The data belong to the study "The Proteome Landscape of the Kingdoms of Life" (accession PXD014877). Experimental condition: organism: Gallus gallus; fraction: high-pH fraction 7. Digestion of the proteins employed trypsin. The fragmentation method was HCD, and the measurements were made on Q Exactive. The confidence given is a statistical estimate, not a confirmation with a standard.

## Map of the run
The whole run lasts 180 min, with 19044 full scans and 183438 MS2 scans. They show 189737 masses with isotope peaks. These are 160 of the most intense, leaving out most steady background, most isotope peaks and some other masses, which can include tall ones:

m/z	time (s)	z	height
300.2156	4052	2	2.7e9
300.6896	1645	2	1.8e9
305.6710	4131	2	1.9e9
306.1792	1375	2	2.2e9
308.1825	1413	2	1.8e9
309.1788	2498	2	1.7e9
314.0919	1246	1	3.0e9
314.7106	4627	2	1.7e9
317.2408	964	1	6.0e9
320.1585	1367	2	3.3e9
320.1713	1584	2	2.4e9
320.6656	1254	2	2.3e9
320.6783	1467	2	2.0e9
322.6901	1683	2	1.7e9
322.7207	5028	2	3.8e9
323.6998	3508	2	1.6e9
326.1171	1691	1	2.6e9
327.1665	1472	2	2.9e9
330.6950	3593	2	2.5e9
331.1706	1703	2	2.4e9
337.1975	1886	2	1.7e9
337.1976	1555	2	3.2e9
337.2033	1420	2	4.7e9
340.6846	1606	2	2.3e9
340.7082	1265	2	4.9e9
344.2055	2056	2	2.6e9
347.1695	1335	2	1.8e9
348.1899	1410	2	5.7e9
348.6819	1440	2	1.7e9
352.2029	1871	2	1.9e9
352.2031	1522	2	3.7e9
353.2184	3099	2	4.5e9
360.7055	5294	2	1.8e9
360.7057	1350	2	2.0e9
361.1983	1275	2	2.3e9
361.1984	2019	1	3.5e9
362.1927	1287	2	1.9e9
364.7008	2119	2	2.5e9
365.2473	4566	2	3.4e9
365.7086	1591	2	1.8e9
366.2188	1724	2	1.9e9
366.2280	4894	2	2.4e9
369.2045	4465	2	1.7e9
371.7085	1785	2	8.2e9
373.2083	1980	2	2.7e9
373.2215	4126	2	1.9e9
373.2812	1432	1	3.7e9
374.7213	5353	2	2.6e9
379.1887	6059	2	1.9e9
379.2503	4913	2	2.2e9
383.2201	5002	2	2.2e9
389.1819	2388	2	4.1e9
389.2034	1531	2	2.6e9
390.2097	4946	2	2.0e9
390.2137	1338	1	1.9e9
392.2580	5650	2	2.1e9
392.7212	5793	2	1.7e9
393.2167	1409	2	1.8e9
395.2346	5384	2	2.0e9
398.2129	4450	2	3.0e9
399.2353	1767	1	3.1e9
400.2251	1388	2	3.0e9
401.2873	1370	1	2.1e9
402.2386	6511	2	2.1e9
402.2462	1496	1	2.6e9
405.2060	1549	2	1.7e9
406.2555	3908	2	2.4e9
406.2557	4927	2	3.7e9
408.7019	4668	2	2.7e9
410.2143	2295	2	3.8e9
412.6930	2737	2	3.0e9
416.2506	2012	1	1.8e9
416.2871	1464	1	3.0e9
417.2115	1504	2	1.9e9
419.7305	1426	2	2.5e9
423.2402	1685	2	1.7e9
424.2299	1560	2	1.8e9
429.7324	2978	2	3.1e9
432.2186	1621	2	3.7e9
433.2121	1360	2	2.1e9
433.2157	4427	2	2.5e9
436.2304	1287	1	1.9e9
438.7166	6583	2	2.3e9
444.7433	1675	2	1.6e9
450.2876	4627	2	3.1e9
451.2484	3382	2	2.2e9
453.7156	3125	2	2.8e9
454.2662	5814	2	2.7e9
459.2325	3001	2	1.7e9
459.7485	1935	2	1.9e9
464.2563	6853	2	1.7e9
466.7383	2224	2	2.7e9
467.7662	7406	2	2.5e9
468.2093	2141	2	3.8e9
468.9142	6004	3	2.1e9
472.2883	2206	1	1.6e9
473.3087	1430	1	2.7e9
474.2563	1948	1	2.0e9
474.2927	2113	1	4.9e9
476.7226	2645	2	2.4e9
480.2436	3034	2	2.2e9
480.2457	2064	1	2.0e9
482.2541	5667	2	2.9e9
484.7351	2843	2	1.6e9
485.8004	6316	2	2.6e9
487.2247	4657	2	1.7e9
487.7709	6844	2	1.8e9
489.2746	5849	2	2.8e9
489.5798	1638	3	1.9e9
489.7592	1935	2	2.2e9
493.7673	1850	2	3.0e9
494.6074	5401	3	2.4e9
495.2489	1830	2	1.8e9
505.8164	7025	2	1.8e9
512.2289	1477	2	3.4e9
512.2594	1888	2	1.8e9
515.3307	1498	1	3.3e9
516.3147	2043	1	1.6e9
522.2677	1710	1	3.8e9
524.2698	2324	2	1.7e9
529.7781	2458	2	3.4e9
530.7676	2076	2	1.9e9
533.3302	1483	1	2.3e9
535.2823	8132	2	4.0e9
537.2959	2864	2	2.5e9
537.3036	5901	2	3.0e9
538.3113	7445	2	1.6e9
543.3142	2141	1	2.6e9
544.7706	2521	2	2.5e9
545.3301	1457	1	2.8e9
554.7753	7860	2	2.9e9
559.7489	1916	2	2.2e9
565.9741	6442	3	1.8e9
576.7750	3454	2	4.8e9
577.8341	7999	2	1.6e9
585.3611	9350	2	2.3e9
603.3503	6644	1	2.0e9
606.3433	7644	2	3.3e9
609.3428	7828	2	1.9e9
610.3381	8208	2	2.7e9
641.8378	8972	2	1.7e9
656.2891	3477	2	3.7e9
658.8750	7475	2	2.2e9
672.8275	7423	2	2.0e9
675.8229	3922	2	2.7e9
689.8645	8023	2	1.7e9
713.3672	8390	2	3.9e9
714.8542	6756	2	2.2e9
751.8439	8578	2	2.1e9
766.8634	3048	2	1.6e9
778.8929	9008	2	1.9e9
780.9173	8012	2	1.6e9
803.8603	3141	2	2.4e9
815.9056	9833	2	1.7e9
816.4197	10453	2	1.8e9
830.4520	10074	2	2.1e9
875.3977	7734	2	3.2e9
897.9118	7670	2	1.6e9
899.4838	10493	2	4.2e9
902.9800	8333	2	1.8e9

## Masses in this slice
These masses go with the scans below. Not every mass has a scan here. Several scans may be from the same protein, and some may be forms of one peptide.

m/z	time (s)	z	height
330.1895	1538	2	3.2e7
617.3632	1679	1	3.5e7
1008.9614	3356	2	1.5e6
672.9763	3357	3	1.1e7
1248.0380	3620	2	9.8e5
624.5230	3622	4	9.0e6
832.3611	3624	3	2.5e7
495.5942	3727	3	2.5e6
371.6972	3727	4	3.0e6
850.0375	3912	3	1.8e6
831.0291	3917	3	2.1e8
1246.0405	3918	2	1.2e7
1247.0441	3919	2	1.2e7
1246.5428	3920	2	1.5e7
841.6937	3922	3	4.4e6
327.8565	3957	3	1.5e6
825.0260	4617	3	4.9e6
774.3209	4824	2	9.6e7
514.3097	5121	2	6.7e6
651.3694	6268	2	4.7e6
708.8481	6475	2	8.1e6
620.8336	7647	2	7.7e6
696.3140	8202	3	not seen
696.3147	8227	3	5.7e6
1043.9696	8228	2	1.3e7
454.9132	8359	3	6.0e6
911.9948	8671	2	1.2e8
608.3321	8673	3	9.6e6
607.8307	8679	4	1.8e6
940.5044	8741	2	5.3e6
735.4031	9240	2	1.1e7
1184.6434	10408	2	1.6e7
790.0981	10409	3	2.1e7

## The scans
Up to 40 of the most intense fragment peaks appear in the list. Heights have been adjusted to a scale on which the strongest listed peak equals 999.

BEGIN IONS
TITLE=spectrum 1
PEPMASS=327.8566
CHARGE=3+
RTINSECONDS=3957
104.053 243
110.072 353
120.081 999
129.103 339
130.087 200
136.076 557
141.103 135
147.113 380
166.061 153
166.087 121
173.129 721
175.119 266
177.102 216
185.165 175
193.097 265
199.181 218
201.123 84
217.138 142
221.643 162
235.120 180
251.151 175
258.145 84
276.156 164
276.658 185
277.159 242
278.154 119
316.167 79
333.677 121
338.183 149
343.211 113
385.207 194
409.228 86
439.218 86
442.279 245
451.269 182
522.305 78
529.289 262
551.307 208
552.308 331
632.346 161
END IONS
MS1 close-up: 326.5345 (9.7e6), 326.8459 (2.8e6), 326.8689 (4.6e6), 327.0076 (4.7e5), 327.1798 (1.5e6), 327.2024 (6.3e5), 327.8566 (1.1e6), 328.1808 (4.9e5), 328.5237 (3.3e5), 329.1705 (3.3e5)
What each peak is: y1 +K (147.113), y2 +M (278.154), y6 (632.346), y7^2 +H (385.207), y1-H2O (129.103), y1-NH3 (130.087), b8-H2O^2 (409.228), a2 (185.165), immonium M (104.053), immonium H (110.072)
Best match: VLHGPSLMK [0.98]
Protein: Lysine-specific demethylase 7A (KDM7A, A0A8V0YJ28)

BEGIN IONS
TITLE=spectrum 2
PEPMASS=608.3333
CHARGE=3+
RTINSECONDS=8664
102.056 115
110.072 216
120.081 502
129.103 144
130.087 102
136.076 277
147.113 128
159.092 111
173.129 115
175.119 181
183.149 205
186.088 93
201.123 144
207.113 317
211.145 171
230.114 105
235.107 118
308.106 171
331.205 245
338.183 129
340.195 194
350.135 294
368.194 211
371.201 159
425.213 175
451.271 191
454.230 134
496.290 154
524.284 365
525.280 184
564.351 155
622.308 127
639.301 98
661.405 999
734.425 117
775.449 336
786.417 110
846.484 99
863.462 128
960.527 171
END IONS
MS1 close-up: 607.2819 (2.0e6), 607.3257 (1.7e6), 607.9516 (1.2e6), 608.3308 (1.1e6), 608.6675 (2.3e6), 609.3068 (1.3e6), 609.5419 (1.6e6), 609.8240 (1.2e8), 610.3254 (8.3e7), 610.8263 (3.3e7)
What each peak is: y1 +R (175.119), y2 +Y (338.183), y3 +I (451.271), y4 +L (564.351), y5 +P (661.405), y5^2 (331.205), y6 +N (775.449), y7 +A (846.484), y8 +N (960.527), b5 (368.194), b6 +G (425.213), b7 +V (524.284), b9 +PL (734.425), b10 +E (863.462), a2 (129.103), a7 (496.290), int(PL-CO) (183.149), int(NA) (186.088), int(PL) (211.145), int(PLEN) (454.230), immonium E (102.056), immonium Y (136.076)
Best match: VGPGGGVPLENANPLIYR [0.99]
Protein: Cytosolic iron-sulfur assembly component 2B (FAM96B, E1BWV0)

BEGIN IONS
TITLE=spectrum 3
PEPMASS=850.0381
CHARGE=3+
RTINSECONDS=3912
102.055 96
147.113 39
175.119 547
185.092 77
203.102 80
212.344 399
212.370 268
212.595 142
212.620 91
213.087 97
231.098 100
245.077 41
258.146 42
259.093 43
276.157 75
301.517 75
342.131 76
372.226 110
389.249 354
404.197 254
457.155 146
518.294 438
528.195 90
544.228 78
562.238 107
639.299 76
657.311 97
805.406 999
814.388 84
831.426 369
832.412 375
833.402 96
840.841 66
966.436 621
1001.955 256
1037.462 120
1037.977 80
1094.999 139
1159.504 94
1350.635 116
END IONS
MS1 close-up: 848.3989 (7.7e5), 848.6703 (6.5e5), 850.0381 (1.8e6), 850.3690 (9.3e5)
What each peak is: y1 +K (147.113), y2 +E (276.157), y15^2 (966.436), y16^2 +A (1001.955), y17^2 +A (1037.462), y18^2 +D (1094.999), y19^2 +E (1159.504), b2 +ET (231.098), y2-H2O (258.146), b2-H2O (213.087), b3-H2O (342.131), b4-H2O (457.155), b5-H2O (528.195), a1 (102.055), a2 (203.102)
Best match: ETEDAAPTRPQEESEETWE[Carbamidomethyl]EK [0.10]; else ETEDAAPTRPQEESE[Carbamidomethyl]ETWEEK [0.05]; else ETEDAAPTRPQEESEE[Carbamidomethyl]TWEEK [0.05]; else ETEDAAPTRPQEE[Carbamidomethyl]SEETWEEK [0.05]; else other [0.75]
Same sequence; the site is what is uncertain.
Protein: Eukaryotic translation initiation factor 4 gamma 1 (EIF4G1, A0A8V0Z8Y0), if the peptide is right

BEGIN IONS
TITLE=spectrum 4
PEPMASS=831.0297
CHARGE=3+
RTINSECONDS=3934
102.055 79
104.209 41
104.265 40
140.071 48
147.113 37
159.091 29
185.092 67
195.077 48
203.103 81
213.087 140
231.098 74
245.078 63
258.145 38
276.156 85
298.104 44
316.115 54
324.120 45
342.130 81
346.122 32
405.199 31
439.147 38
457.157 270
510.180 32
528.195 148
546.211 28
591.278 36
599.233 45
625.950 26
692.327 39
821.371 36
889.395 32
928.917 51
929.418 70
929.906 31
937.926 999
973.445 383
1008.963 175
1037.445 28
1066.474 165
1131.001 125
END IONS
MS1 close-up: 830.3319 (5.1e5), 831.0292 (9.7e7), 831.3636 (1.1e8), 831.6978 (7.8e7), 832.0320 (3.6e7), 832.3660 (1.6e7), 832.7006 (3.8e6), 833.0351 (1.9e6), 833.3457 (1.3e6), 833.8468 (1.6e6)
What each peak is: y1 +K (147.113), y2 +E (276.156), y3 +E (405.199), y3^2 (203.103), y4 +W (591.278), y5 +T (692.327), y6 +E (821.371), y8 +SE (1037.445), y14^2 (889.395), y15^2 +P (937.926), y16^2 +A (973.445), y17^2 +A (1008.963), y18^2 +D (1066.474), y19^2 +E (1131.001), b2 +ET (231.098), b5 +EDA (546.211), y2-H2O (258.145), y15-H2O^2 (928.917), y15-NH3^2 (929.418), b2-H2O (213.087), b3-H2O (342.130), b4-H2O (457.157), b5-H2O (528.195), b6-H2O (599.233), a1 (102.055), int(ED) (245.078), int(EDA-H2O) (298.104), int(EDA) (316.115), int(TED) (346.122), immonium W (159.091)
Best match: ETEDAAPTRPQEESEETWEEK [0.99]
Protein: Eukaryotic translation initiation factor 4 gamma 1 (EIF4G1, A0A8V0Z8Y0)

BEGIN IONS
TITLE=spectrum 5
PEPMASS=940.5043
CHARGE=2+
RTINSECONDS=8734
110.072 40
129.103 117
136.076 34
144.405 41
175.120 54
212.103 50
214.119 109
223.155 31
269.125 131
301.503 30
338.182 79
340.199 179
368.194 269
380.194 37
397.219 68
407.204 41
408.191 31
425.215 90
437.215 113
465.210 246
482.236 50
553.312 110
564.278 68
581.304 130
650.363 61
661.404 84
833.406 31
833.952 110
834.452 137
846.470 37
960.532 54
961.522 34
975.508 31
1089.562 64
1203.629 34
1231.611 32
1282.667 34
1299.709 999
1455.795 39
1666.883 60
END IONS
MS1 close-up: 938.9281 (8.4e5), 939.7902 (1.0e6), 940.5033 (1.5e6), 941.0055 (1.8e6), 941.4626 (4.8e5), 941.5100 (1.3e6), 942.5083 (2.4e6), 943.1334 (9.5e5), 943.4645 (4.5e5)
Against scan 2, the neutral mass is about 57.02 Da heavier. Shared peaks include scan 2's y1, y2, y5 and y8. Shifted by that mass: that scan's b5 to 425.215, b6 to 482.236, b7 to 581.304.
What each peak is: y1 +R (175.120), y2 +Y (338.182), y5 +PLI (661.404), y8 +NAN (960.532), y9 +E (1089.562), y11 +PL (1299.709), y11^2 (650.363), y13 +GV (1455.795), y16 +PGG (1666.883), y16^2 (833.952), b2 +[Carbamidomethyl]-VG (214.119), b4 +PG (368.194), b5 +G (425.215), b6 +G (482.236), b7 +V (581.304), y11-NH3 (1282.667), b5-H2O (407.204), a1 (129.103), a4 (340.199), a5 (397.219), a7 (553.312), int(NP) (212.103), int(GPGG) (269.125), immonium Y (136.076), y16^2 isotope (834.452)
Best match: [Carbamidomethyl]-VGPGGGVPLENANPLIYR [0.60]; else other [0.40]
Protein: Cytosolic iron-sulfur assembly component 2B (FAM96B, E1BWV0), if the peptide is right

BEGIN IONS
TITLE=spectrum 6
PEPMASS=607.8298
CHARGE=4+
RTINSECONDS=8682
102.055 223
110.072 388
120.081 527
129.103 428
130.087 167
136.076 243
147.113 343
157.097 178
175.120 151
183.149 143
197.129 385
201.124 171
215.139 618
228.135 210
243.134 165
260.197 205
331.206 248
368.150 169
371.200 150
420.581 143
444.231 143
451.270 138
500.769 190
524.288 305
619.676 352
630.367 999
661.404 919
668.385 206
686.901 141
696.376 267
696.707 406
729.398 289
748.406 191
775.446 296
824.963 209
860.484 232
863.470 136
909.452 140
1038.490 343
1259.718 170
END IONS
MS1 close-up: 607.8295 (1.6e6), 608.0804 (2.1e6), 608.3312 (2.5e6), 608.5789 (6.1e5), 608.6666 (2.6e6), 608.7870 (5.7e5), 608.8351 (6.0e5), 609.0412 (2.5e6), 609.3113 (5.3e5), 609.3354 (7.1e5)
What each peak is: y1 +K (147.113), y2 +I (260.197), y11 (1259.718), y11^2 (630.367), y11^3 (420.581), y12^2 +I (686.901), y14^2 +FE (824.963), y15^2 +A (860.484), y16^3 +H (619.676), y18^3 +TE (696.376), y19^3 +V (729.398), b2 +EL (243.134), y1-H2O (129.103), y1-NH3 (130.087), b8-H2O (909.452), b9-H2O (1038.490), a1 (102.055), a2 (215.139), int(VT) (201.124), int(NI) (228.135), immonium H (110.072), immonium F (120.081), y18^3 isotope (696.707)
Best match: ELVTEHAFEIPDNIRPGHLIK [0.90]
Protein: Lysine-specific demethylase 7A (KDM7A, A0A8V0YJ28)

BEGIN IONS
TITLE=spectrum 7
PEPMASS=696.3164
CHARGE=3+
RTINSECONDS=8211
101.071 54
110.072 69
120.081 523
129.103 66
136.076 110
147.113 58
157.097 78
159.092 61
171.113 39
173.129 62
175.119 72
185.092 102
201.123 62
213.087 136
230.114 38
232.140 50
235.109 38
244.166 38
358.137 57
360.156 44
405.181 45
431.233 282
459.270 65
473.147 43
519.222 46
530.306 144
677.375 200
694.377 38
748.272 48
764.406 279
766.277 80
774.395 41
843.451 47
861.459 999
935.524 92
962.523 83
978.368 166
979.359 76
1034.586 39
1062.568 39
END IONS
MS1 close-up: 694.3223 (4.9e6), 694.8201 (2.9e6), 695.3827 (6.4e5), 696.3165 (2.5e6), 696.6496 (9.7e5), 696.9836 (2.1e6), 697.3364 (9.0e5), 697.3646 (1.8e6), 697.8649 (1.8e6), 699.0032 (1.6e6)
What each peak is: y1 +R (175.119), y2 +G (232.140), y4 +NL (459.270), y5 +A (530.306), y6 +F (677.375), y7 +S (764.406), y8 +P (861.459), y8^2 (431.233), b2 +LS (201.123), b4 +GM[Oxidation] (405.181), b5 +N (519.222), b9 (978.368), y8-H2O (843.451), b7-H2O (748.272), a2 (173.129), int(SP-CO) (157.097), int(LG) (171.113), int(SP) (185.092), int(PD) (213.087), int(SF) (235.109), int(PDF) (360.156), immonium F (120.081)
Best match: LSGM[Oxidation]NC[Carbamidomethyl]SPDFTPSFANLGR [0.99]
Protein: Eukaryotic translation initiation factor 4 gamma 1 (EIF4G1, A0A8V0Z8Y0)

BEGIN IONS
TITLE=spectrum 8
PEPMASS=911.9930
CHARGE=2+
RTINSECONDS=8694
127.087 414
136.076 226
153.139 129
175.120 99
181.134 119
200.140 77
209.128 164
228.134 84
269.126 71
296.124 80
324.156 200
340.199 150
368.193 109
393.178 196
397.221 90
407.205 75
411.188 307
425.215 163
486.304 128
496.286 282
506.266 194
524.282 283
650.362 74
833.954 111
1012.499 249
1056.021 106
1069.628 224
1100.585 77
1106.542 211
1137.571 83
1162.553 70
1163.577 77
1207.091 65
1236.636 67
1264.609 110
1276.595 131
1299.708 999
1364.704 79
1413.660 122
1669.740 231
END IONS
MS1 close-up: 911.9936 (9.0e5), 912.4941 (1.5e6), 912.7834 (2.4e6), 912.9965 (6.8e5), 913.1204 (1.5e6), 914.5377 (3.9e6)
Same neutral mass as scan 2, at another charge and at about the same time. The peaks in common include scan 2's b5, b6, b7 and y1.
What each peak is: y1 +R (175.120), y11 (1299.708), y11^2 (650.362), y16^2 (833.954), b5 (368.193), b6 +G (425.215), b7 +V (524.282), b6-H2O (407.205), b7-H2O (506.266), a5 (340.199), a6 (397.221), a7 (496.286), int(GPGG) (269.126), immonium Y (136.076)
Best match: VGPGGGVPLENANPLIYR [0.90]
Protein: Cytosolic iron-sulfur assembly component 2B (FAM96B, E1BWV0)

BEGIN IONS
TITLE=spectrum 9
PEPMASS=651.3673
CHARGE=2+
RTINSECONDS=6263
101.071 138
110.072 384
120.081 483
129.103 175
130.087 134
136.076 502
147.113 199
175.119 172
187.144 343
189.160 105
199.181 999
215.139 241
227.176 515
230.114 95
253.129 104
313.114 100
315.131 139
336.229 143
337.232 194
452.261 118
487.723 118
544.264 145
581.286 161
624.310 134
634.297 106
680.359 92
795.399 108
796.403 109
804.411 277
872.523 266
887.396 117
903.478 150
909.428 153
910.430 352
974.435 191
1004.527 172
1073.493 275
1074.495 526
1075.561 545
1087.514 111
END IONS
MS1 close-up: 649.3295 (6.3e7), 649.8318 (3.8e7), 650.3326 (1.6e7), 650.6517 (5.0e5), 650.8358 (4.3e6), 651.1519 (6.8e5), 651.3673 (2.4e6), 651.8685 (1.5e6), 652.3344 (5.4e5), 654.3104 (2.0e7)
What each peak is: y1 +K (147.113), y7 (804.411), y8 +V (903.478), y9 +T (1004.527), y10 +A (1075.561), b2 +II (227.176), y1-H2O (129.103), y1-NH3 (130.087), a2 (199.181)
Best match: IIATVSLNEDVK [0.90]
Protein: Eukaryotic translation initiation factor 4 gamma 1 (EIF4G1, A0A8V0Z8Y0)

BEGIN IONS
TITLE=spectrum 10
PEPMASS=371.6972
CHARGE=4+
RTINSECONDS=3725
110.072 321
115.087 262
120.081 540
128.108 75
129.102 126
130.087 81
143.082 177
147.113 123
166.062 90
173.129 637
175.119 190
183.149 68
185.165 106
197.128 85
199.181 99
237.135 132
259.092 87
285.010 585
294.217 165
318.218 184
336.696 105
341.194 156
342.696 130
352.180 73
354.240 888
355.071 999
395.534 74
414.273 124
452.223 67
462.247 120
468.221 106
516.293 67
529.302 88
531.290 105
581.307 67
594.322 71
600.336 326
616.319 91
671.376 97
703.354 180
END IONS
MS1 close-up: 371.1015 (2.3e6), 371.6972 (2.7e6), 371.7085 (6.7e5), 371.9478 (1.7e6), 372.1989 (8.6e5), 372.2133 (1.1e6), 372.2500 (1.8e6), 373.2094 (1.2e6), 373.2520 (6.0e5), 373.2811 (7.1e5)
What each peak is: y1 +K (147.113), y3 +HG (341.194), y5 +FQ (616.319), y6 +S (703.354), y6^2 (352.180), y11^3 (395.534), y1-H2O (129.102), y1-NH3 (130.087), y4-NH3 (452.223), a2 (173.129), immonium H (110.072), immonium F (120.081)
Best match: SIVHSSGLSFQHGK [0.90]
Protein: Lysine-specific demethylase 7A (KDM7A, A0A8V0YJ28)

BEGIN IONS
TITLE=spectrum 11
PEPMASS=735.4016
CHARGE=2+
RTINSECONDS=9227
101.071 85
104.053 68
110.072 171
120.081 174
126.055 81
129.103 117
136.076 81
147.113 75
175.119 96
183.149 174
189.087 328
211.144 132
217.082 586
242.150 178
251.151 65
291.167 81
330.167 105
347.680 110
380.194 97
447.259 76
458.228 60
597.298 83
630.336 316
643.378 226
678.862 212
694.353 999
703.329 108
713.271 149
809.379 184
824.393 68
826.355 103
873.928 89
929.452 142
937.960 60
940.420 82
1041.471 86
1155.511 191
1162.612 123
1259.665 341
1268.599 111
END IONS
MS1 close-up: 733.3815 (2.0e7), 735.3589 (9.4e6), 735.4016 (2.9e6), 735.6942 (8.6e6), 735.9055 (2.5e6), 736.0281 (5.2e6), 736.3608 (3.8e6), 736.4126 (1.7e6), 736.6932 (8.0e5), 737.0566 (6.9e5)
What each peak is: y1 +K (147.113), y4 +VSN (447.259), y10 (1162.612), y11 +P (1259.665), y11^2 (630.336), y12^2 +P (678.862), b2 +LP (211.144), y1-H2O (129.103), a2 (183.149), immonium H (110.072)
Best match: LPPHHRVGEVSNK [0.90]

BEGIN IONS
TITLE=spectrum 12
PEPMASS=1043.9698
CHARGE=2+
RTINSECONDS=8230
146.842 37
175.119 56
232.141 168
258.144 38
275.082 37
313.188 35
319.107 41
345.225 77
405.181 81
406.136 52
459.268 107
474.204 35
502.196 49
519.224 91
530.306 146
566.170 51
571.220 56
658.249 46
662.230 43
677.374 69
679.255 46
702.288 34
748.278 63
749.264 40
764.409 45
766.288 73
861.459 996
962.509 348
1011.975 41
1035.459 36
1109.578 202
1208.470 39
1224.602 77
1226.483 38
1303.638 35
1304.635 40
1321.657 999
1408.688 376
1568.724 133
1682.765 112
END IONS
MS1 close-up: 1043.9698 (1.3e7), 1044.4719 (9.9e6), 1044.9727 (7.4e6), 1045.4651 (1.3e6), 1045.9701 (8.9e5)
The same neutral mass as scan 7, at another charge and at about the same time. Recurring here: scan 7's b5, y1, y2, y4, y5, y6, y7 and y8.
What each peak is: y1 +R (175.119), y2 +G (232.141), y3 +L (345.225), y4 +N (459.268), y5 +A (530.306), y6 +F (677.374), y7 +S (764.409), y8 +P (861.459), y9 +T (962.509), y10 +F (1109.578), y11 +D (1224.602), y12 +P (1321.657), y13 +S (1408.688), y14 +C[Carbamidomethyl] (1568.724), y15 +N (1682.765), b3 +LSG (258.144), b4 +M[Oxidation] (405.181), b5 +N (519.224), b6 +C[Carbamidomethyl] (679.255), b7 +S (766.288), b11 (1226.483), y12-H2O (1303.638), y12-NH3 (1304.635), b5-NH3 (502.196), b6-NH3 (662.230), b7-CH4SO (702.288), b7-H2O (748.278), b7-NH3 (749.264), b11-H2O (1208.470), precursor-CH4SO^2 (1011.975), precursor-NH3^2 (1035.459), int(NC[Carbamidomethyl]) (275.082), int(GM[Oxidation]N) (319.107)
Best match: LSGM[Oxidation]NC[Carbamidomethyl]SPDFTPSFANLGR [0.99]
Protein: Eukaryotic translation initiation factor 4 gamma 1 (EIF4G1, A0A8V0Z8Y0)

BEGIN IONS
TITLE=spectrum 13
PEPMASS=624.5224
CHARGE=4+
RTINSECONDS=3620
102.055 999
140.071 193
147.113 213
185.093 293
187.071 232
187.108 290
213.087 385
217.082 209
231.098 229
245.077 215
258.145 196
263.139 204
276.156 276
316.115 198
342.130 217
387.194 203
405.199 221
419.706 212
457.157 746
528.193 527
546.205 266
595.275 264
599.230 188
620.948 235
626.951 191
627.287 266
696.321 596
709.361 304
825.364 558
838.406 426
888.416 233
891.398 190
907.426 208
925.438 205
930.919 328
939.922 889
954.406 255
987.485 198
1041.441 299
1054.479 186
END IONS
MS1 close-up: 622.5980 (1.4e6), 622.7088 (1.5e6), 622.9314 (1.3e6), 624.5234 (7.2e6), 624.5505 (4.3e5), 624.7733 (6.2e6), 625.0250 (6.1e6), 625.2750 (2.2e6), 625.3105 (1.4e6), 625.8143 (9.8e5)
Against scan 4, this peptide measures about 3.99 Da heavier. Shared peaks include scan 4's b2, b5, y1, y2 and y3. Shifted by that mass, divided by the ion's charge: scan 4's y4 to 595.275, y5 to 696.321, y6 to 825.364, y8 to 1041.441, y14^2 to 891.398.
What each peak is: y1 +K (147.113), y2 +E (276.156), y3 +E (405.199), y4 +W[Trp->Kynurenin] (595.275), y5 +T (696.321), y6 +E (825.364), y7 +E (954.406), y8 +S (1041.441), y14^2 (891.398), y15^2 +P (939.922), y15^3 (626.951), b2 +ET (231.098), b5 +EDA (546.205), y2-H2O (258.145), y15-H2O^2 (930.919), b2-H2O (213.087), b3-H2O (342.130), b4-H2O (457.157), b5-H2O (528.193), b6-H2O (599.230), a1 (102.055), int(DA) (187.071), int(ES) (217.082), int(ED) (245.077), int(EDA) (316.115), int(PTRPQE) (709.361), y15^3 isotope (627.287)
Best match: ETEDAAPTRPQEESEETW[Trp->Kynurenin]EEK [0.90]
Protein: Eukaryotic translation initiation factor 4 gamma 1 (EIF4G1, A0A8V0Z8Y0)

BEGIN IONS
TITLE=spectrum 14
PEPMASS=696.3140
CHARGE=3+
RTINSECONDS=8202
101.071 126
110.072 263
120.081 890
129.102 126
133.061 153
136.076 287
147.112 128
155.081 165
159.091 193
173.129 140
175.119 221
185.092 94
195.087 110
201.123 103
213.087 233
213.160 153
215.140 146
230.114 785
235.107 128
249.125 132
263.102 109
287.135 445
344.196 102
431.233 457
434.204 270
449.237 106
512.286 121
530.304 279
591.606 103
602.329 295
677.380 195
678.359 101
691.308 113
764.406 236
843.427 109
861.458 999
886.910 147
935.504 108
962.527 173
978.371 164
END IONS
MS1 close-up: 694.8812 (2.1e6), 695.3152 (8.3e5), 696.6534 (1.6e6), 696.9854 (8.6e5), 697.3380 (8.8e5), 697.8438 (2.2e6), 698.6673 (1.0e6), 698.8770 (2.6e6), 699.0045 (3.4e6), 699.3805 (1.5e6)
Same neutral mass as scan 12, at another charge and at about the same time. Recurring here: that scan's y1, y5, y6, y7 and y8.
What each peak is: y1 +R (175.119), y5 (530.304), y6 +F (677.380), y7 +S (764.406), y8 +P (861.458), y8^2 (431.233), b2 +LS (201.123), b9 (978.371), a2 (173.129), immonium F (120.081)
Best match: LSGM[Oxidation]NC[Carbamidomethyl]SPDFTPSFANLGR [0.90]
Protein: Eukaryotic translation initiation factor 4 gamma 1 (EIF4G1, A0A8V0Z8Y0)

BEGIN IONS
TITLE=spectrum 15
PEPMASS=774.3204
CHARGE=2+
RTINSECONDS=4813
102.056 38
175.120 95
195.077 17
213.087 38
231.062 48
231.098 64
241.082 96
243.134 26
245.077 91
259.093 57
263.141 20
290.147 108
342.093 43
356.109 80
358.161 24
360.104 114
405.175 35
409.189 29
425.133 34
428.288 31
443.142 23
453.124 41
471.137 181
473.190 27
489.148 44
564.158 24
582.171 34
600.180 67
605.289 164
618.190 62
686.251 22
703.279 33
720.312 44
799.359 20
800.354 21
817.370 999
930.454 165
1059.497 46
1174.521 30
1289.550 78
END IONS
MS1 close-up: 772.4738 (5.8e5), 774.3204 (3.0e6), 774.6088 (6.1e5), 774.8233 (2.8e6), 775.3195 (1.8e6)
What each peak is: y1 +R (175.120), y2 +D (290.147), y3 +D (405.175), y5 +SI (605.289), y6 +D (720.312), y7 +P (817.370), y7^2 (409.189), y8 +L (930.454), y9 +E (1059.497), y10 +D (1174.521), y11 +D (1289.550), b2 +EE (259.093), b4 +DD (489.148), b5 +E (618.190), y7-H2O (799.359), b2-H2O (241.082), b3-H2O (356.109), b4-H2O (471.137), b5-H2O (600.180), a1 (102.056), a2 (231.098), int(PD) (213.087), int(DD) (231.062), int(EL) (243.134), int(ED) (245.077), int(EDD-H2O) (342.093), int(DEL) (358.161), int(EDD) (360.104), int(DDEL) (473.190)
Best match: EEDDELPDSIDDR [0.99]
Protein: Cytosolic iron-sulfur assembly component 2B (FAM96B, E1BWV0)

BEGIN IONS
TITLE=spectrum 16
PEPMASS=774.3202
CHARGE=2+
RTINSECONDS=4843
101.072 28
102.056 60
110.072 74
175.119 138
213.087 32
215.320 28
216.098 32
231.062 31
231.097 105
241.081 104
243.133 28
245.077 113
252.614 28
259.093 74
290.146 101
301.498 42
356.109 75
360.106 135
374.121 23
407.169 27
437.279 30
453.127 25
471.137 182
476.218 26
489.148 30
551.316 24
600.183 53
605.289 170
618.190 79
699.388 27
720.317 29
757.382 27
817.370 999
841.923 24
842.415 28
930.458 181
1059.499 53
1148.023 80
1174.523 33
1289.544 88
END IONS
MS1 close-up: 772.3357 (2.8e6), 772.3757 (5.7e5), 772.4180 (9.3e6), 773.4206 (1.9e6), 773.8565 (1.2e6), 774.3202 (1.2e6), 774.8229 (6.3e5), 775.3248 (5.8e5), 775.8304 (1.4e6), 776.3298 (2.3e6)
The same precursor as scan 15. Shared peaks include that scan's y2, y5, y6, y7, y8, y9, y10 and y11.
What each peak is: y1 +R (175.119), y2 +D (290.146), y5 +SID (605.289), y6 +D (720.317), y7 +P (817.370), y8 +L (930.458), y9 +E (1059.499), y10 +D (1174.523), y11 +D (1289.544), b2 +EE (259.093), b3 +D (374.121), b4 +D (489.148), b5 +E (618.190), b2-H2O (241.081), b3-H2O (356.109), b4-H2O (471.137), b5-H2O (600.183), a1 (102.056), a2 (231.097), int(PD) (213.087), int(DD) (231.062), int(EL) (243.133), int(ED) (245.077), int(EDD) (360.106)
Best match: EEDDELPDSIDDR [0.99]
Protein: Cytosolic iron-sulfur assembly component 2B (FAM96B, E1BWV0)

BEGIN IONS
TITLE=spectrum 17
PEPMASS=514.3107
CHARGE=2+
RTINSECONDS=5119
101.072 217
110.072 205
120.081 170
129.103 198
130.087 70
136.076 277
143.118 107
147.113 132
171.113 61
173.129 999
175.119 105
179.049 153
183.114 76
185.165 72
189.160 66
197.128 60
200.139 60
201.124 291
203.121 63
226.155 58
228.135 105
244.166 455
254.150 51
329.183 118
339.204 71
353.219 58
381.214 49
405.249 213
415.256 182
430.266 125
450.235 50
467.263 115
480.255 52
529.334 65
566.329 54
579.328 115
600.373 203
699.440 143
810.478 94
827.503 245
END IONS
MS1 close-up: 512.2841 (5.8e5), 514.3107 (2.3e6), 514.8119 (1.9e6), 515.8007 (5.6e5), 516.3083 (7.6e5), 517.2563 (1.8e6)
What each peak is: y1 +K (147.113), y2 +P (244.166), y4 +SV (430.266), y5 +V (529.334), y6 +A (600.373), y7 +V (699.440), y8 +Q (827.503), b2 +TV (201.124), b3 +Q (329.183), y1-H2O (129.103), y1-NH3 (130.087), y2-H2O (226.155), y8-NH3 (810.478), y8-H2O^2 (405.249), b2-H2O (183.114), a2 (173.129), int(VA-CO) (143.118), int(VA) (171.113), int(VP) (197.128), int(VQ-CO) (200.139), int(VQ) (228.135), immonium Q (101.072)
Best match: TVQVAVSVPK [0.99]
Protein: Eukaryotic translation initiation factor 4 gamma 1 (EIF4G1, A0A8V0Z8Y0)

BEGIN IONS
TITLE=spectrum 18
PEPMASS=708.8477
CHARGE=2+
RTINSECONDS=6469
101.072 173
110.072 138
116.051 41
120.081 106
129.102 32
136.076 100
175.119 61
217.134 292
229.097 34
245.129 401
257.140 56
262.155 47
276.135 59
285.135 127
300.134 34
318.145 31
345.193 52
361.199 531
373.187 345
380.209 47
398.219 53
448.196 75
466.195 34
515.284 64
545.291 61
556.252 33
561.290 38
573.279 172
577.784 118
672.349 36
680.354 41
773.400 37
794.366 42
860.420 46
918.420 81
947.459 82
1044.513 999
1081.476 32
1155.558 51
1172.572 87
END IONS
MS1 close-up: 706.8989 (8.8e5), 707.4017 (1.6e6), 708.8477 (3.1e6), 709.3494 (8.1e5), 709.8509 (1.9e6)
What each peak is: y1 +R (175.119), y2 +W (361.199), y4 +PD (573.279), y5 +V (672.349), y6 +T (773.400), y7 +S (860.420), y8 +S (947.459), y9 +P (1044.513), y10 +Q (1172.572), b2 +PF (245.129), b3 +Q (373.187), y4-NH3 (556.252), y10-H2O^2 (577.784), a2 (217.134), a3 (345.193), int(FQ) (276.135), immonium Q (101.072), immonium F (120.081)
Best match: PFQPSSTVPDWR [0.99]
Protein: Lysine-specific demethylase 7A (KDM7A, A0A8V0YJ28)

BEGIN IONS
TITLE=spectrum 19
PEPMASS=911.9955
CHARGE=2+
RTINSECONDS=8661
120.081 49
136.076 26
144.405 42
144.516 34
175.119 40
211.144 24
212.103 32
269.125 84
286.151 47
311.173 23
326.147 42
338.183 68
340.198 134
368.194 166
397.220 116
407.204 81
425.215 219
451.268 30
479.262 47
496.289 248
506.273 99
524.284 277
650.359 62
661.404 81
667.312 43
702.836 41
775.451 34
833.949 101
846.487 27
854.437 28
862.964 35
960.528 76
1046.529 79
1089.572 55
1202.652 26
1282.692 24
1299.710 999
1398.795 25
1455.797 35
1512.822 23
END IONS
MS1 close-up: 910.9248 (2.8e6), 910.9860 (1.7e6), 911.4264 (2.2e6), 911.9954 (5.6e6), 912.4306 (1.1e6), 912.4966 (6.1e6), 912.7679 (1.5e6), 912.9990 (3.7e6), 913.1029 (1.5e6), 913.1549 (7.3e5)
Same neutral mass as scan 2, in a different charge state and at about the same time. The peaks in common include that scan's b7, y1, y2, y3, y5, y6, y7 and y8.
What each peak is: y1 +R (175.119), y2 +Y (338.183), y3 +I (451.268), y5 +PL (661.404), y6 +N (775.451), y7 +A (846.487), y8 +N (960.528), y9 +E (1089.572), y10 +L (1202.652), y11 +P (1299.710), y11^2 (650.359), y13 +GV (1455.797), y14 +G (1512.822), y16^2 +PG (833.949), b4 (311.173), b5 +G (368.194), b6 +G (425.215), b7 +V (524.284), y11-NH3 (1282.692), b6-H2O (407.204), b7-H2O (506.273), a5 (340.198), a6 (397.220), a7 (496.289), int(PL) (211.144), int(NP) (212.103), int(GPGG) (269.125), immonium Y (136.076)
Best match: VGPGGGVPLENANPLIYR [0.99]
Protein: Cytosolic iron-sulfur assembly component 2B (FAM96B, E1BWV0)

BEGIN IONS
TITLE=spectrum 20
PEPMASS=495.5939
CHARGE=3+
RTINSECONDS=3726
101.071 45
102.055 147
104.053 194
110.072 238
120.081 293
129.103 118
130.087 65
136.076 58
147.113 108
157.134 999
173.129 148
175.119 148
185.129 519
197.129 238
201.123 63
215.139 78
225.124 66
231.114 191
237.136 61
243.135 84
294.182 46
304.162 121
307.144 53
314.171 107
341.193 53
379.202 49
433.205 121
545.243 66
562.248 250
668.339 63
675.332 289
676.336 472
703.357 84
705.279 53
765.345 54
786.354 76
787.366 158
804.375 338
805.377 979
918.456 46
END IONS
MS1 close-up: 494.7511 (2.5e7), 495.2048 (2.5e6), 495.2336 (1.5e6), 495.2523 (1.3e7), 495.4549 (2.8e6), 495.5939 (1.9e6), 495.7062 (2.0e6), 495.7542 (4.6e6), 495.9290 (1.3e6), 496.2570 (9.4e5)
What each peak is: y1 +K (147.113), y3 +HG (341.193), y6 +SFQ (703.357), b2 +SI (201.123), b7 (668.339), y1-H2O (129.103), y1-NH3 (130.087), a2 (173.129), immonium Q (101.071), immonium H (110.072), immonium F (120.081)
Best match: SIVHSSGLSFQHGK at M+1 [0.80]; else other [0.20]
Protein: Lysine-specific demethylase 7A (KDM7A, A0A8V0YJ28), if the peptide is right

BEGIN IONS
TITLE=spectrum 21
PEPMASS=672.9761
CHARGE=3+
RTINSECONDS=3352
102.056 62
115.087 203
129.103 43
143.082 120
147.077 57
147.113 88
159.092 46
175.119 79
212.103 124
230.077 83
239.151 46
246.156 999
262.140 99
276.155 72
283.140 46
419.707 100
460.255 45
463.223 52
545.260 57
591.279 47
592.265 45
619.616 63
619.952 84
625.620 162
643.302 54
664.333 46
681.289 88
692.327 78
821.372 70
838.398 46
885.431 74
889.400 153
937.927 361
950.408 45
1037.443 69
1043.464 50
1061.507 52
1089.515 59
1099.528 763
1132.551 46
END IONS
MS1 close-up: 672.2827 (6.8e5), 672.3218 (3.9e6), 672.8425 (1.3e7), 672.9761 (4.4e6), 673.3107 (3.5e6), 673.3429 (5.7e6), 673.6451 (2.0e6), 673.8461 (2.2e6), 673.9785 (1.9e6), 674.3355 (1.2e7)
Against scan 4, the neutral mass is about 474.16 Da lighter. The peaks in common include that scan's y1, y2, y4, y5, y6, y8, y14^2 and y15^2.
What each peak is: y1 +K (147.113), y2 +E (276.155), y4 +WE (591.279), y5 +T (692.327), y6 +E (821.372), y7 +E (950.408), y8 +S (1037.443), y14^2 (889.400), y15^2 +P (937.927), y15^3 (625.620), b2 +AA (143.082), y1-H2O (129.103), a2 (115.087), immonium E (102.056), immonium W (159.092)
Best match: AAPTRPQEESEETWEEK [0.99]
Protein: Eukaryotic translation initiation factor 4 gamma 1 (EIF4G1, A0A8V0Z8Y0)

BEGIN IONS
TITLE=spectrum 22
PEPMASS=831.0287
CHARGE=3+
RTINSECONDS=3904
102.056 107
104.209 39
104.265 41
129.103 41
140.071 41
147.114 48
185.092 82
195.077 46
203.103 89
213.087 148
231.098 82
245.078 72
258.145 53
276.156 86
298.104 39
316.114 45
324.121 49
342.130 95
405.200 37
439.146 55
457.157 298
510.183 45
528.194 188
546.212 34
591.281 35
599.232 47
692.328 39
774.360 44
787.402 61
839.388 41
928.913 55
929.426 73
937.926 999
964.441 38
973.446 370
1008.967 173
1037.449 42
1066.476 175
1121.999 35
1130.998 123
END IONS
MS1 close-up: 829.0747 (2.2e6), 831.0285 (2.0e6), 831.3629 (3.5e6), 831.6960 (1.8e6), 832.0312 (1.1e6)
Same precursor as scan 4. The peaks in common include scan 4's y4, y5, y8, y15^2, y16^2, y17^2, y18^2 and y19^2.
What each peak is: y1 +K (147.114), y2 +E (276.156), y3 +E (405.200), y3^2 (203.103), y4 +W (591.281), y5 +T (692.328), y8 +SEE (1037.449), y15^2 (937.926), y16^2 +A (973.446), y17^2 +A (1008.967), y18^2 +D (1066.476), y19^2 +E (1130.998), b2 +ET (231.098), b5 +EDA (546.212), y1-H2O (129.103), y2-H2O (258.145), y15-H2O^2 (928.913), y15-NH3^2 (929.426), y16-H2O^2 (964.441), y19-H2O^2 (1121.999), b2-H2O (213.087), b3-H2O (342.130), b4-H2O (457.157), b5-H2O (528.194), b6-H2O (599.232), a1 (102.056), int(ED) (245.078), int(EDA-H2O) (298.104), int(EDA) (316.114)
Best match: ETEDAAPTRPQEESEETWEEK [0.99]
Protein: Eukaryotic translation initiation factor 4 gamma 1 (EIF4G1, A0A8V0Z8Y0)

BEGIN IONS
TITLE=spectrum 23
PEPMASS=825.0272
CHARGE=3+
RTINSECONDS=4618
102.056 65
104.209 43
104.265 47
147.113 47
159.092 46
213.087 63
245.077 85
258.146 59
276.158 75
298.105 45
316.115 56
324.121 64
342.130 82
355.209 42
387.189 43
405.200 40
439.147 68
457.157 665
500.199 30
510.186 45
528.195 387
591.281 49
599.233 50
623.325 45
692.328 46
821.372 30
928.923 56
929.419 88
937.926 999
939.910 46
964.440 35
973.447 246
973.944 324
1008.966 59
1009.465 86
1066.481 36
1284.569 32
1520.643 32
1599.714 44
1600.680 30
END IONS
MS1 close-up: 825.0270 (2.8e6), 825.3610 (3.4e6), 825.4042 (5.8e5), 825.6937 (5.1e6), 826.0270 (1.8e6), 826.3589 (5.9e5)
What each peak is: y1 +K (147.113), y2 +E (276.158), y3 +E (405.200), y4 +W (591.281), y5 +T (692.328), y6 +E (821.372), y12 (1520.643), y15^2 +PTR (937.926), y16^2 +A (973.447), y17^2 +A (1008.966), y18^2 +D (1066.481), b2 +ET[Dehydrated] (213.087), b3 +E (342.130), b4 +D (457.157), b5 +A (528.195), b6 +A (599.233), y2-H2O (258.146), y3-H2O (387.189), y15-H2O^2 (928.923), y15-NH3^2 (929.419), y16-H2O^2 (964.440), b3-H2O (324.121), b4-H2O (439.147), b5-H2O (510.186), a1 (102.056), a5 (500.199), int(ED) (245.077), int(EDA-H2O) (298.105), int(EDA) (316.115), int(PTR) (355.209), immonium W (159.092), y16^2 isotope (973.944), y17^2 isotope (1009.465)
Best match: ET[Dehydrated]EDAAPTRPQEESEETWEEK [0.45]; else ETE[Dehydrated]DAAPTRPQEESEETWEEK [0.25]; else E[Dehydrated]TEDAAPTRPQEESEETWEEK [0.20]
Same sequence; the site is what is uncertain.
Protein: Eukaryotic translation initiation factor 4 gamma 1 (EIF4G1, A0A8V0Z8Y0)

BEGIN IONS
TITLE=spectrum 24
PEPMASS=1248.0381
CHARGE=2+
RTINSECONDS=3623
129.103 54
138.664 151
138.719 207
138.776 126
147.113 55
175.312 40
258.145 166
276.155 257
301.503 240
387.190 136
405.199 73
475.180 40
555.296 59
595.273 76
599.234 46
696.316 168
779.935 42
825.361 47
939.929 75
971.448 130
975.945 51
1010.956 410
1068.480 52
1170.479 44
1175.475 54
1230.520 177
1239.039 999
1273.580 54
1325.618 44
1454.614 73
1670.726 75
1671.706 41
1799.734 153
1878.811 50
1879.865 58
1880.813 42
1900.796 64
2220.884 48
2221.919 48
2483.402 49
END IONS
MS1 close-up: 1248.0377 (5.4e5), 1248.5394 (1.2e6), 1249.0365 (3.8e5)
The same neutral mass as scan 13, in a different charge state and at about the same time. Shared peaks include that scan's y1, y2, y3, y4, y5, y6 and y15^2.
What each peak is: y1 +K (147.113), y2 +E (276.155), y3 +E (405.199), y4 +W[Trp->Kynurenin] (595.273), y5 +T (696.316), y6 +E (825.361), y9 +ESE (1170.479), y15 (1878.811), y15^2 (939.929), y17^2 +AA (1010.956), b9 (971.448), b10 +P (1068.480), b12 +QE (1325.618), b13 +E (1454.614), b15 +SE (1670.726), b16 +E (1799.734), b17 +T (1900.796), y1-H2O (129.103), y2-H2O (258.145), y3-H2O (387.190), b6-H2O (599.234), precursor-H2O^2 (1239.039)
Best match: ETEDAAPTRPQEESEETW[Trp->Kynurenin]EEK [0.90]
Protein: Eukaryotic translation initiation factor 4 gamma 1 (EIF4G1, A0A8V0Z8Y0)

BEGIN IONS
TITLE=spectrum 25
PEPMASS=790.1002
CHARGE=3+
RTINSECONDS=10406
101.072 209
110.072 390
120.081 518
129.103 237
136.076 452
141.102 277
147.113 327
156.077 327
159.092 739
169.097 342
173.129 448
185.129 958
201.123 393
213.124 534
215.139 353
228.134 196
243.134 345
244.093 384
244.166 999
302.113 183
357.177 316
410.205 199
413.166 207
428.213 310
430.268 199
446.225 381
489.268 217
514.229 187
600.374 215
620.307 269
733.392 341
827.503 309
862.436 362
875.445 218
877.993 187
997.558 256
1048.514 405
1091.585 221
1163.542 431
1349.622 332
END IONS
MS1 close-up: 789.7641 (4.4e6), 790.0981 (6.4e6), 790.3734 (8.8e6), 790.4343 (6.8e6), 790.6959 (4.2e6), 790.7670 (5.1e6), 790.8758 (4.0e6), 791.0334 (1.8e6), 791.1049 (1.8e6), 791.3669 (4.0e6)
What each peak is: y1 +K (147.113), y2 +P (244.166), y4 +SV (430.268), y6 +AV (600.374), y8 +QV (827.503), b5 (446.225), y1-H2O (129.103), b3-H2O (244.093), b4-H2O (357.177), b5-H2O (428.213), immonium Q (101.072)
Best match: SSSLAPAPSQTLEATVQVAVSVPK at M+1 [0.90]
Protein: Eukaryotic translation initiation factor 4 gamma 1 (EIF4G1, A0A8V0Z8Y0)

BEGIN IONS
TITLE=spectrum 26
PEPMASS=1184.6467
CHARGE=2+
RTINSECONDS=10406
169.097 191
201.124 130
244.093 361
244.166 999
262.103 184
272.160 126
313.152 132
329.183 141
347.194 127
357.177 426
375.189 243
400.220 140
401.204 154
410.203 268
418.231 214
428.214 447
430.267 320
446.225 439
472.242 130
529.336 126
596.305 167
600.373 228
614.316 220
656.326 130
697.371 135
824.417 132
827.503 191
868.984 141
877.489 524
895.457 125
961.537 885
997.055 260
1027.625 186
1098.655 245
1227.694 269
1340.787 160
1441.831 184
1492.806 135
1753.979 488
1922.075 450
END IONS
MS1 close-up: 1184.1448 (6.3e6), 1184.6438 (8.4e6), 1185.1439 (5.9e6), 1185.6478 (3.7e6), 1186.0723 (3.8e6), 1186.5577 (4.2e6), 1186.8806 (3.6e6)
What each peak is: y2 +PK (244.166), y4 +SV (430.267), y5 +V (529.336), y6 +A (600.373), y8 +QV (827.503), y10 +TV (1027.625), y11 +A (1098.655), y12 +E (1227.694), y13 +L (1340.787), y14 +T (1441.831), y17 +PSQ (1753.979), y17^2 (877.489), y19 +PA (1922.075), y19^2 (961.537), y20^2 +A (997.055), b3 +SSS (262.103), b4 +L (375.189), b5 +A (446.225), b7 +PA (614.316), y17-NH3^2 (868.984), b3-H2O (244.093), b4-H2O (357.177), b5-H2O (428.214), b7-H2O (596.305), a4 (347.194), a5 (418.231), int(AP) (169.097), int(SL) (201.124), int(SLA) (272.160), int(PSQ) (313.152), int(TVQ) (329.183), int(ATVQ) (400.220), int(EATV) (401.204), int(QTLE) (472.242), int(PSQTLE) (656.326)
Best match: SSSLAPAPSQTLEATVQVAVSVPK at M+1 [0.99]
Protein: Eukaryotic translation initiation factor 4 gamma 1 (EIF4G1, A0A8V0Z8Y0)

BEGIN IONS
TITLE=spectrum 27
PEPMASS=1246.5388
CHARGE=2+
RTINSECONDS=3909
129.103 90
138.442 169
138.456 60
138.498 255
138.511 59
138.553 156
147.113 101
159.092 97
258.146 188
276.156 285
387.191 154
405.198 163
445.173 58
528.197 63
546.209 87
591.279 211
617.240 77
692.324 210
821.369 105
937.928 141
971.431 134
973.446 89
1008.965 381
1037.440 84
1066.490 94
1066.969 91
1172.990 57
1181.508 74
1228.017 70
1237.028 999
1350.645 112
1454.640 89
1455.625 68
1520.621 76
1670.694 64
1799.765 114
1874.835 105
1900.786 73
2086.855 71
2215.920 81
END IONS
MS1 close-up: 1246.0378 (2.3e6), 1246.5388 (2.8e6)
What each peak is: y1 +K (147.113), y2 +E (276.156), y3 +E (405.198), y4 +W (591.279), y5 +T (692.324), y6 +E (821.369), y8 +SE (1037.440), y12 (1520.621), y15 +PTR (1874.835), y15^2 (937.928), y16^2 +A (973.446), y17^2 +A (1008.965), y18^2 +D (1066.490), y20^2 +TE (1181.508), b5 (546.209), b6 +A (617.240), b9 +PTR (971.431), b13 (1454.640), b15 +SE (1670.694), b16 +E (1799.765), b17 +T (1900.786), b18 +W (2086.855), b19 +E (2215.920), b20^2 +E (1172.990), y1-H2O (129.103), y2-H2O (258.146), y3-H2O (387.191), b5-H2O (528.197), precursor-H2O^2 (1237.028), int(WEE) (445.173), immonium W (159.092)
Best match: ETEDAAPTRPQEESEETWEEK at M+1 [0.99]
Protein: Eukaryotic translation initiation factor 4 gamma 1 (EIF4G1, A0A8V0Z8Y0)

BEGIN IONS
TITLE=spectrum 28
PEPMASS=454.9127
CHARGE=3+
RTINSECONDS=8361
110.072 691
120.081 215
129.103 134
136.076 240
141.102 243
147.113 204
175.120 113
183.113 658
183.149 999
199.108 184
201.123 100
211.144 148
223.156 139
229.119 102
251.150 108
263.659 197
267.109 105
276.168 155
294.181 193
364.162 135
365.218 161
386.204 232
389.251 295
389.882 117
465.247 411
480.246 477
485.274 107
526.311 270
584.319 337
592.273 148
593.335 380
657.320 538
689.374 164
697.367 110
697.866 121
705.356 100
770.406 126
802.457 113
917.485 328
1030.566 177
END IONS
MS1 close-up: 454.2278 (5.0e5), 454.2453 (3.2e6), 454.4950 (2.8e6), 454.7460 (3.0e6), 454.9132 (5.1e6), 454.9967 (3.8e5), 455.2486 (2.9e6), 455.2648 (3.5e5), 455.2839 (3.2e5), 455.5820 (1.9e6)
What each peak is: y1 +K (147.113), y2 +F (294.181), y3 +A (365.218), y3^2 (183.113), y4 +D (480.246), y5 +L (593.335), b3 +K[Carbamidomethyl]EA (386.204), b4 +V (485.274), b6 +GD (657.320), b7 +L (770.406), y1-H2O (129.103), y10-H2O (1030.566), immonium F (120.081)
Best match: K[Carbamidomethyl]EAVGDLLDAFK [0.50]; else KE[Carbamidomethyl]AVGDLLDAFK [0.15]; else [Carbamidomethyl]-KEAVGDLLDAFK [0.05]; else other [0.30]
Same sequence; the site is what is uncertain.
Protein: Eukaryotic translation initiation factor 4 gamma 1 (EIF4G1, A0A8V0Z8Y0), if the peptide is right

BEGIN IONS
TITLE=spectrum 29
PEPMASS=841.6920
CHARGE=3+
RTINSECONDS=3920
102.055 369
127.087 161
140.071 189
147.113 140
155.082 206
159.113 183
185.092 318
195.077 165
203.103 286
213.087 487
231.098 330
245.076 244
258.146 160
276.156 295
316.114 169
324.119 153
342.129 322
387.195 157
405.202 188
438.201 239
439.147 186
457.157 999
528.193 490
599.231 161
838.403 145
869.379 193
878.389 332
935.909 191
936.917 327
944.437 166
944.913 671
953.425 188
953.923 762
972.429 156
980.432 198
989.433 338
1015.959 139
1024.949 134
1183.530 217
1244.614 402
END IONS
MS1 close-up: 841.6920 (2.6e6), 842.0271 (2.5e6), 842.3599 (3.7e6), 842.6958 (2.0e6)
What each peak is: y1 +K (147.113), y2 +E (276.156), y3 +E (405.202), y3^2 (203.103), y15^2 (953.923), y16^2 +A (989.433), y17^2 +A (1024.949), b2 +ET (231.098), y2-H2O (258.146), y3-H2O (387.195), y15-H2O^2 (944.913), y16-H2O^2 (980.432), y17-H2O^2 (1015.959), b2-H2O (213.087), b3-H2O (342.129), b4-H2O (457.157), b5-H2O (528.193), b6-H2O (599.231), b9-H2O (953.425), a1 (102.055), int(ED) (245.076), int(EDA) (316.114)
Best match: ETEDAAPTRPQEESEETW[Dioxidation]EEK [0.35]; else other [0.65]
Protein: Eukaryotic translation initiation factor 4 gamma 1 (EIF4G1, A0A8V0Z8Y0), if the peptide is right

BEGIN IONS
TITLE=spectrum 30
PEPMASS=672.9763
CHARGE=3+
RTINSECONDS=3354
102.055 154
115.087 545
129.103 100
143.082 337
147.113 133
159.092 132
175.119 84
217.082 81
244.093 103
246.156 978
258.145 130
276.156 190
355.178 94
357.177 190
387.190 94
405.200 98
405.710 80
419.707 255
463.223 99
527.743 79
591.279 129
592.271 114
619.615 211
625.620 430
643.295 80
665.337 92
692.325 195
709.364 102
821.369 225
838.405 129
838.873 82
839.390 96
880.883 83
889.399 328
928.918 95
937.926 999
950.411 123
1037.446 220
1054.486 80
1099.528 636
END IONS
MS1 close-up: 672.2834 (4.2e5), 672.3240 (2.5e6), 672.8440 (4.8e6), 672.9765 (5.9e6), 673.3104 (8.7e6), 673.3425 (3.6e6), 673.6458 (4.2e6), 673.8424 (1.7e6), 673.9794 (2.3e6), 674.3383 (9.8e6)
The same precursor as scan 21 and at about the same time. The peaks in common include scan 21's y4, y5, y6, y7, y8, y14^2, y15^2 and y15^3.
What each peak is: y1 +K (147.113), y2 +E (276.156), y3 +E (405.200), y4 +W (591.279), y5 +T (692.325), y6 +E (821.369), y7 +E (950.411), y8 +S (1037.446), y13^2 (838.873), y14^2 +T (889.399), y15^2 +P (937.926), y15^3 (625.620), b2 +AA (143.082), y1-H2O (129.103), y2-H2O (258.145), y3-H2O (387.190), y14-NH3^2 (880.883), y15-H2O^2 (928.918), a2 (115.087), int(ES) (217.082), int(PTRPQE) (709.364), immonium E (102.055), immonium W (159.092)
Best match: AAPTRPQEESEETWEEK [0.99]
Protein: Eukaryotic translation initiation factor 4 gamma 1 (EIF4G1, A0A8V0Z8Y0)

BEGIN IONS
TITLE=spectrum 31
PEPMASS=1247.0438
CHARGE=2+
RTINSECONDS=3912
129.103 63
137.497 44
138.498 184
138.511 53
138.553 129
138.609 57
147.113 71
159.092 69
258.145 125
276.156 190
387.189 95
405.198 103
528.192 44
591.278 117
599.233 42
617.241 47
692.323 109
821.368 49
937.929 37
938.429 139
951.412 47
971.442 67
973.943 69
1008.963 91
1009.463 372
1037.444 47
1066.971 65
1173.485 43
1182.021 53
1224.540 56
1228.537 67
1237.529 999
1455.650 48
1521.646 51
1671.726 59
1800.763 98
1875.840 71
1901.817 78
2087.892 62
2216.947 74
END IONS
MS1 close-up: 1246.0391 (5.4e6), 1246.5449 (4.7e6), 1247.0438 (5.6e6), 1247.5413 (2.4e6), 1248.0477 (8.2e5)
What each peak is: y1 +K (147.113), y2 +E (276.156), y3 +E (405.198), y4 +W (591.278), y5 +T (692.323), y6 +E (821.368), y8 +SE (1037.444), y12 (1521.646), y15 +PTR (1875.840), y15^2 (938.429), y16^2 +A (973.943), y17^2 +A (1009.463), y18^2 +D (1066.971), y20^2 +TE (1182.021), b6 (617.241), b9 +PTR (971.442), b13 (1455.650), b15 +SE (1671.726), b16 +E (1800.763), b17 +T (1901.817), b17^2 (951.412), b18 +W (2087.892), b19 +E (2216.947), b20^2 +E (1173.485), y1-H2O (129.103), y2-H2O (258.145), y3-H2O (387.189), b5-H2O (528.192), b6-H2O (599.233), precursor-H2O^2 (1237.529), immonium W (159.092)
Best match: ETEDAAPTRPQ[Deamidated]EESEETWEEK at M+1 [0.90]
Protein: Eukaryotic translation initiation factor 4 gamma 1 (EIF4G1, A0A8V0Z8Y0)

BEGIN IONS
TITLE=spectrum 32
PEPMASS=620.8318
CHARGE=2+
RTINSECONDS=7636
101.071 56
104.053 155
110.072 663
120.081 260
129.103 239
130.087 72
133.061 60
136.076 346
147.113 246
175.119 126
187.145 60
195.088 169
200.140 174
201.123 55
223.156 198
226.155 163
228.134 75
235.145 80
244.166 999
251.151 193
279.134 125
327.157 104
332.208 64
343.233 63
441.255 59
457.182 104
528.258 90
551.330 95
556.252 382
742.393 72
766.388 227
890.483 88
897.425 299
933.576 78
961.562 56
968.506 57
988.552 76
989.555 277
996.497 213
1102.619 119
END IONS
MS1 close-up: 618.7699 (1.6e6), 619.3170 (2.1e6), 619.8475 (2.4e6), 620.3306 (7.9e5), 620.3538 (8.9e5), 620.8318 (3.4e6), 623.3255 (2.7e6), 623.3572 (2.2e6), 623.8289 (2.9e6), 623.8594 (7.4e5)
What each peak is: y1 +K (147.113), y2 +P (244.166), y3 +V (343.233), b2 +HG (195.088), b4 +FD (457.182), b5 +V (556.252), b6^2 +P (327.157), b7 +I (766.388), b8 +M (897.425), b9 +V (996.497), y1-H2O (129.103), y1-NH3 (130.087), y2-H2O (226.155), a5 (528.258), a9 (968.506), int(VPIM) (441.255), immonium M (104.053), immonium H (110.072), immonium F (120.081)
Best match: HGFDVPIMVPK at M+1 [0.99]
Protein: Lysine-specific demethylase 7A (KDM7A, A0A8V0YJ28)

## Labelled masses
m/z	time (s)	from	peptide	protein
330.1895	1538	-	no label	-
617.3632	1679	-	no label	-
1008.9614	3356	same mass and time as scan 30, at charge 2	AAPTRPQEESEETWEEK	EIF4G1
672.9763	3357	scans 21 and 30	AAPTRPQEESEETWEEK	EIF4G1
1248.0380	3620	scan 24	ETEDAAPTRPQEESEETW[Trp->Kynurenin]EEK	EIF4G1
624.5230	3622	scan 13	ETEDAAPTRPQEESEETW[Trp->Kynurenin]EEK	EIF4G1
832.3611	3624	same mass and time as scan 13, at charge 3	ETEDAAPTRPQEESEETW[Trp->Kynurenin]EEK	EIF4G1
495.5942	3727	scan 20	SIVHSSGLSFQHGK at M+1 (uncertain)	KDM7A, if the peptide is right
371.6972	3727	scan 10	SIVHSSGLSFQHGK	KDM7A
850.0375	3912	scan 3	ETEDAAPTRPQEESEETWE[Carbamidomethyl]EK (only a guess)	EIF4G1, if the peptide is right
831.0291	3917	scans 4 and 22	ETEDAAPTRPQEESEETWEEK	EIF4G1
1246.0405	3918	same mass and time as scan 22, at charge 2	ETEDAAPTRPQEESEETWEEK	EIF4G1
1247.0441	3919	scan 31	ETEDAAPTRPQ[Deamidated]EESEETWEEK at M+1	EIF4G1
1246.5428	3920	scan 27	ETEDAAPTRPQEESEETWEEK at M+1	EIF4G1
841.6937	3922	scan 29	ETEDAAPTRPQEESEETW[Dioxidation]EEK (only a guess)	EIF4G1, if the peptide is right
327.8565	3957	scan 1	VLHGPSLMK	KDM7A
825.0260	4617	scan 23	ET[Dehydrated]EDAAPTRPQEESEETWEEK (site uncertain)	EIF4G1
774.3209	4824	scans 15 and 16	EEDDELPDSIDDR	FAM96B
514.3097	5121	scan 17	TVQVAVSVPK	EIF4G1
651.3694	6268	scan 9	IIATVSLNEDVK	EIF4G1
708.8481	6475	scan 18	PFQPSSTVPDWR	KDM7A
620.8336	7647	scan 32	HGFDVPIMVPK at M+1	KDM7A
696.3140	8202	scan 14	LSGM[Oxidation]NC[Carbamidomethyl]SPDFTPSFANLGR	EIF4G1
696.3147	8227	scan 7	LSGM[Oxidation]NC[Carbamidomethyl]SPDFTPSFANLGR	EIF4G1
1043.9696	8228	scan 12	LSGM[Oxidation]NC[Carbamidomethyl]SPDFTPSFANLGR	EIF4G1
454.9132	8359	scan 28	K[Carbamidomethyl]EAVGDLLDAFK (uncertain)	EIF4G1, if the peptide is right
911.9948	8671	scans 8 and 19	VGPGGGVPLENANPLIYR	FAM96B
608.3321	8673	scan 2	VGPGGGVPLENANPLIYR	FAM96B
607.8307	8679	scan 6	ELVTEHAFEIPDNIRPGHLIK	KDM7A
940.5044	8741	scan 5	[Carbamidomethyl]-VGPGGGVPLENANPLIYR (uncertain)	FAM96B, if the peptide is right
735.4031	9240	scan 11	LPPHHRVGEVSNK	-
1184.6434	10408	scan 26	SSSLAPAPSQTLEATVQVAVSVPK at M+1	EIF4G1
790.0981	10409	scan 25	SSSLAPAPSQTLEATVQVAVSVPK at M+1	EIF4G1

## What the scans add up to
- Scans 1, 6, 10, 18 and 32: 5 peptides of Lysine-specific demethylase 7A (KDM7A, A0A8V0YJ28). These scans cover residues 61-69, 128-138, 420-440, 534-545 and 820-833 of its 917 residues. Scan 20 may belong here too.
- Scans 2, 8, 15, 16 and 19: 2 peptides of Cytosolic iron-sulfur assembly component 2B (FAM96B, E1BWV0). These scans cover residues 2-19 and 30-42 of its 161 residues. Scan 5 may belong here too.
- Scans 4, 7, 9, 12, 13, 14, 17, 21, 22, 23, 24, 25, 26, 27, 30 and 31: 6 peptides of Eukaryotic translation initiation factor 4 gamma 1 (EIF4G1, A0A8V0Z8Y0). These scans cover residues 544-567, 612-632, 717-735 and 763-774 of its 1647 residues. Scans 3, 28 and 29 may belong here too.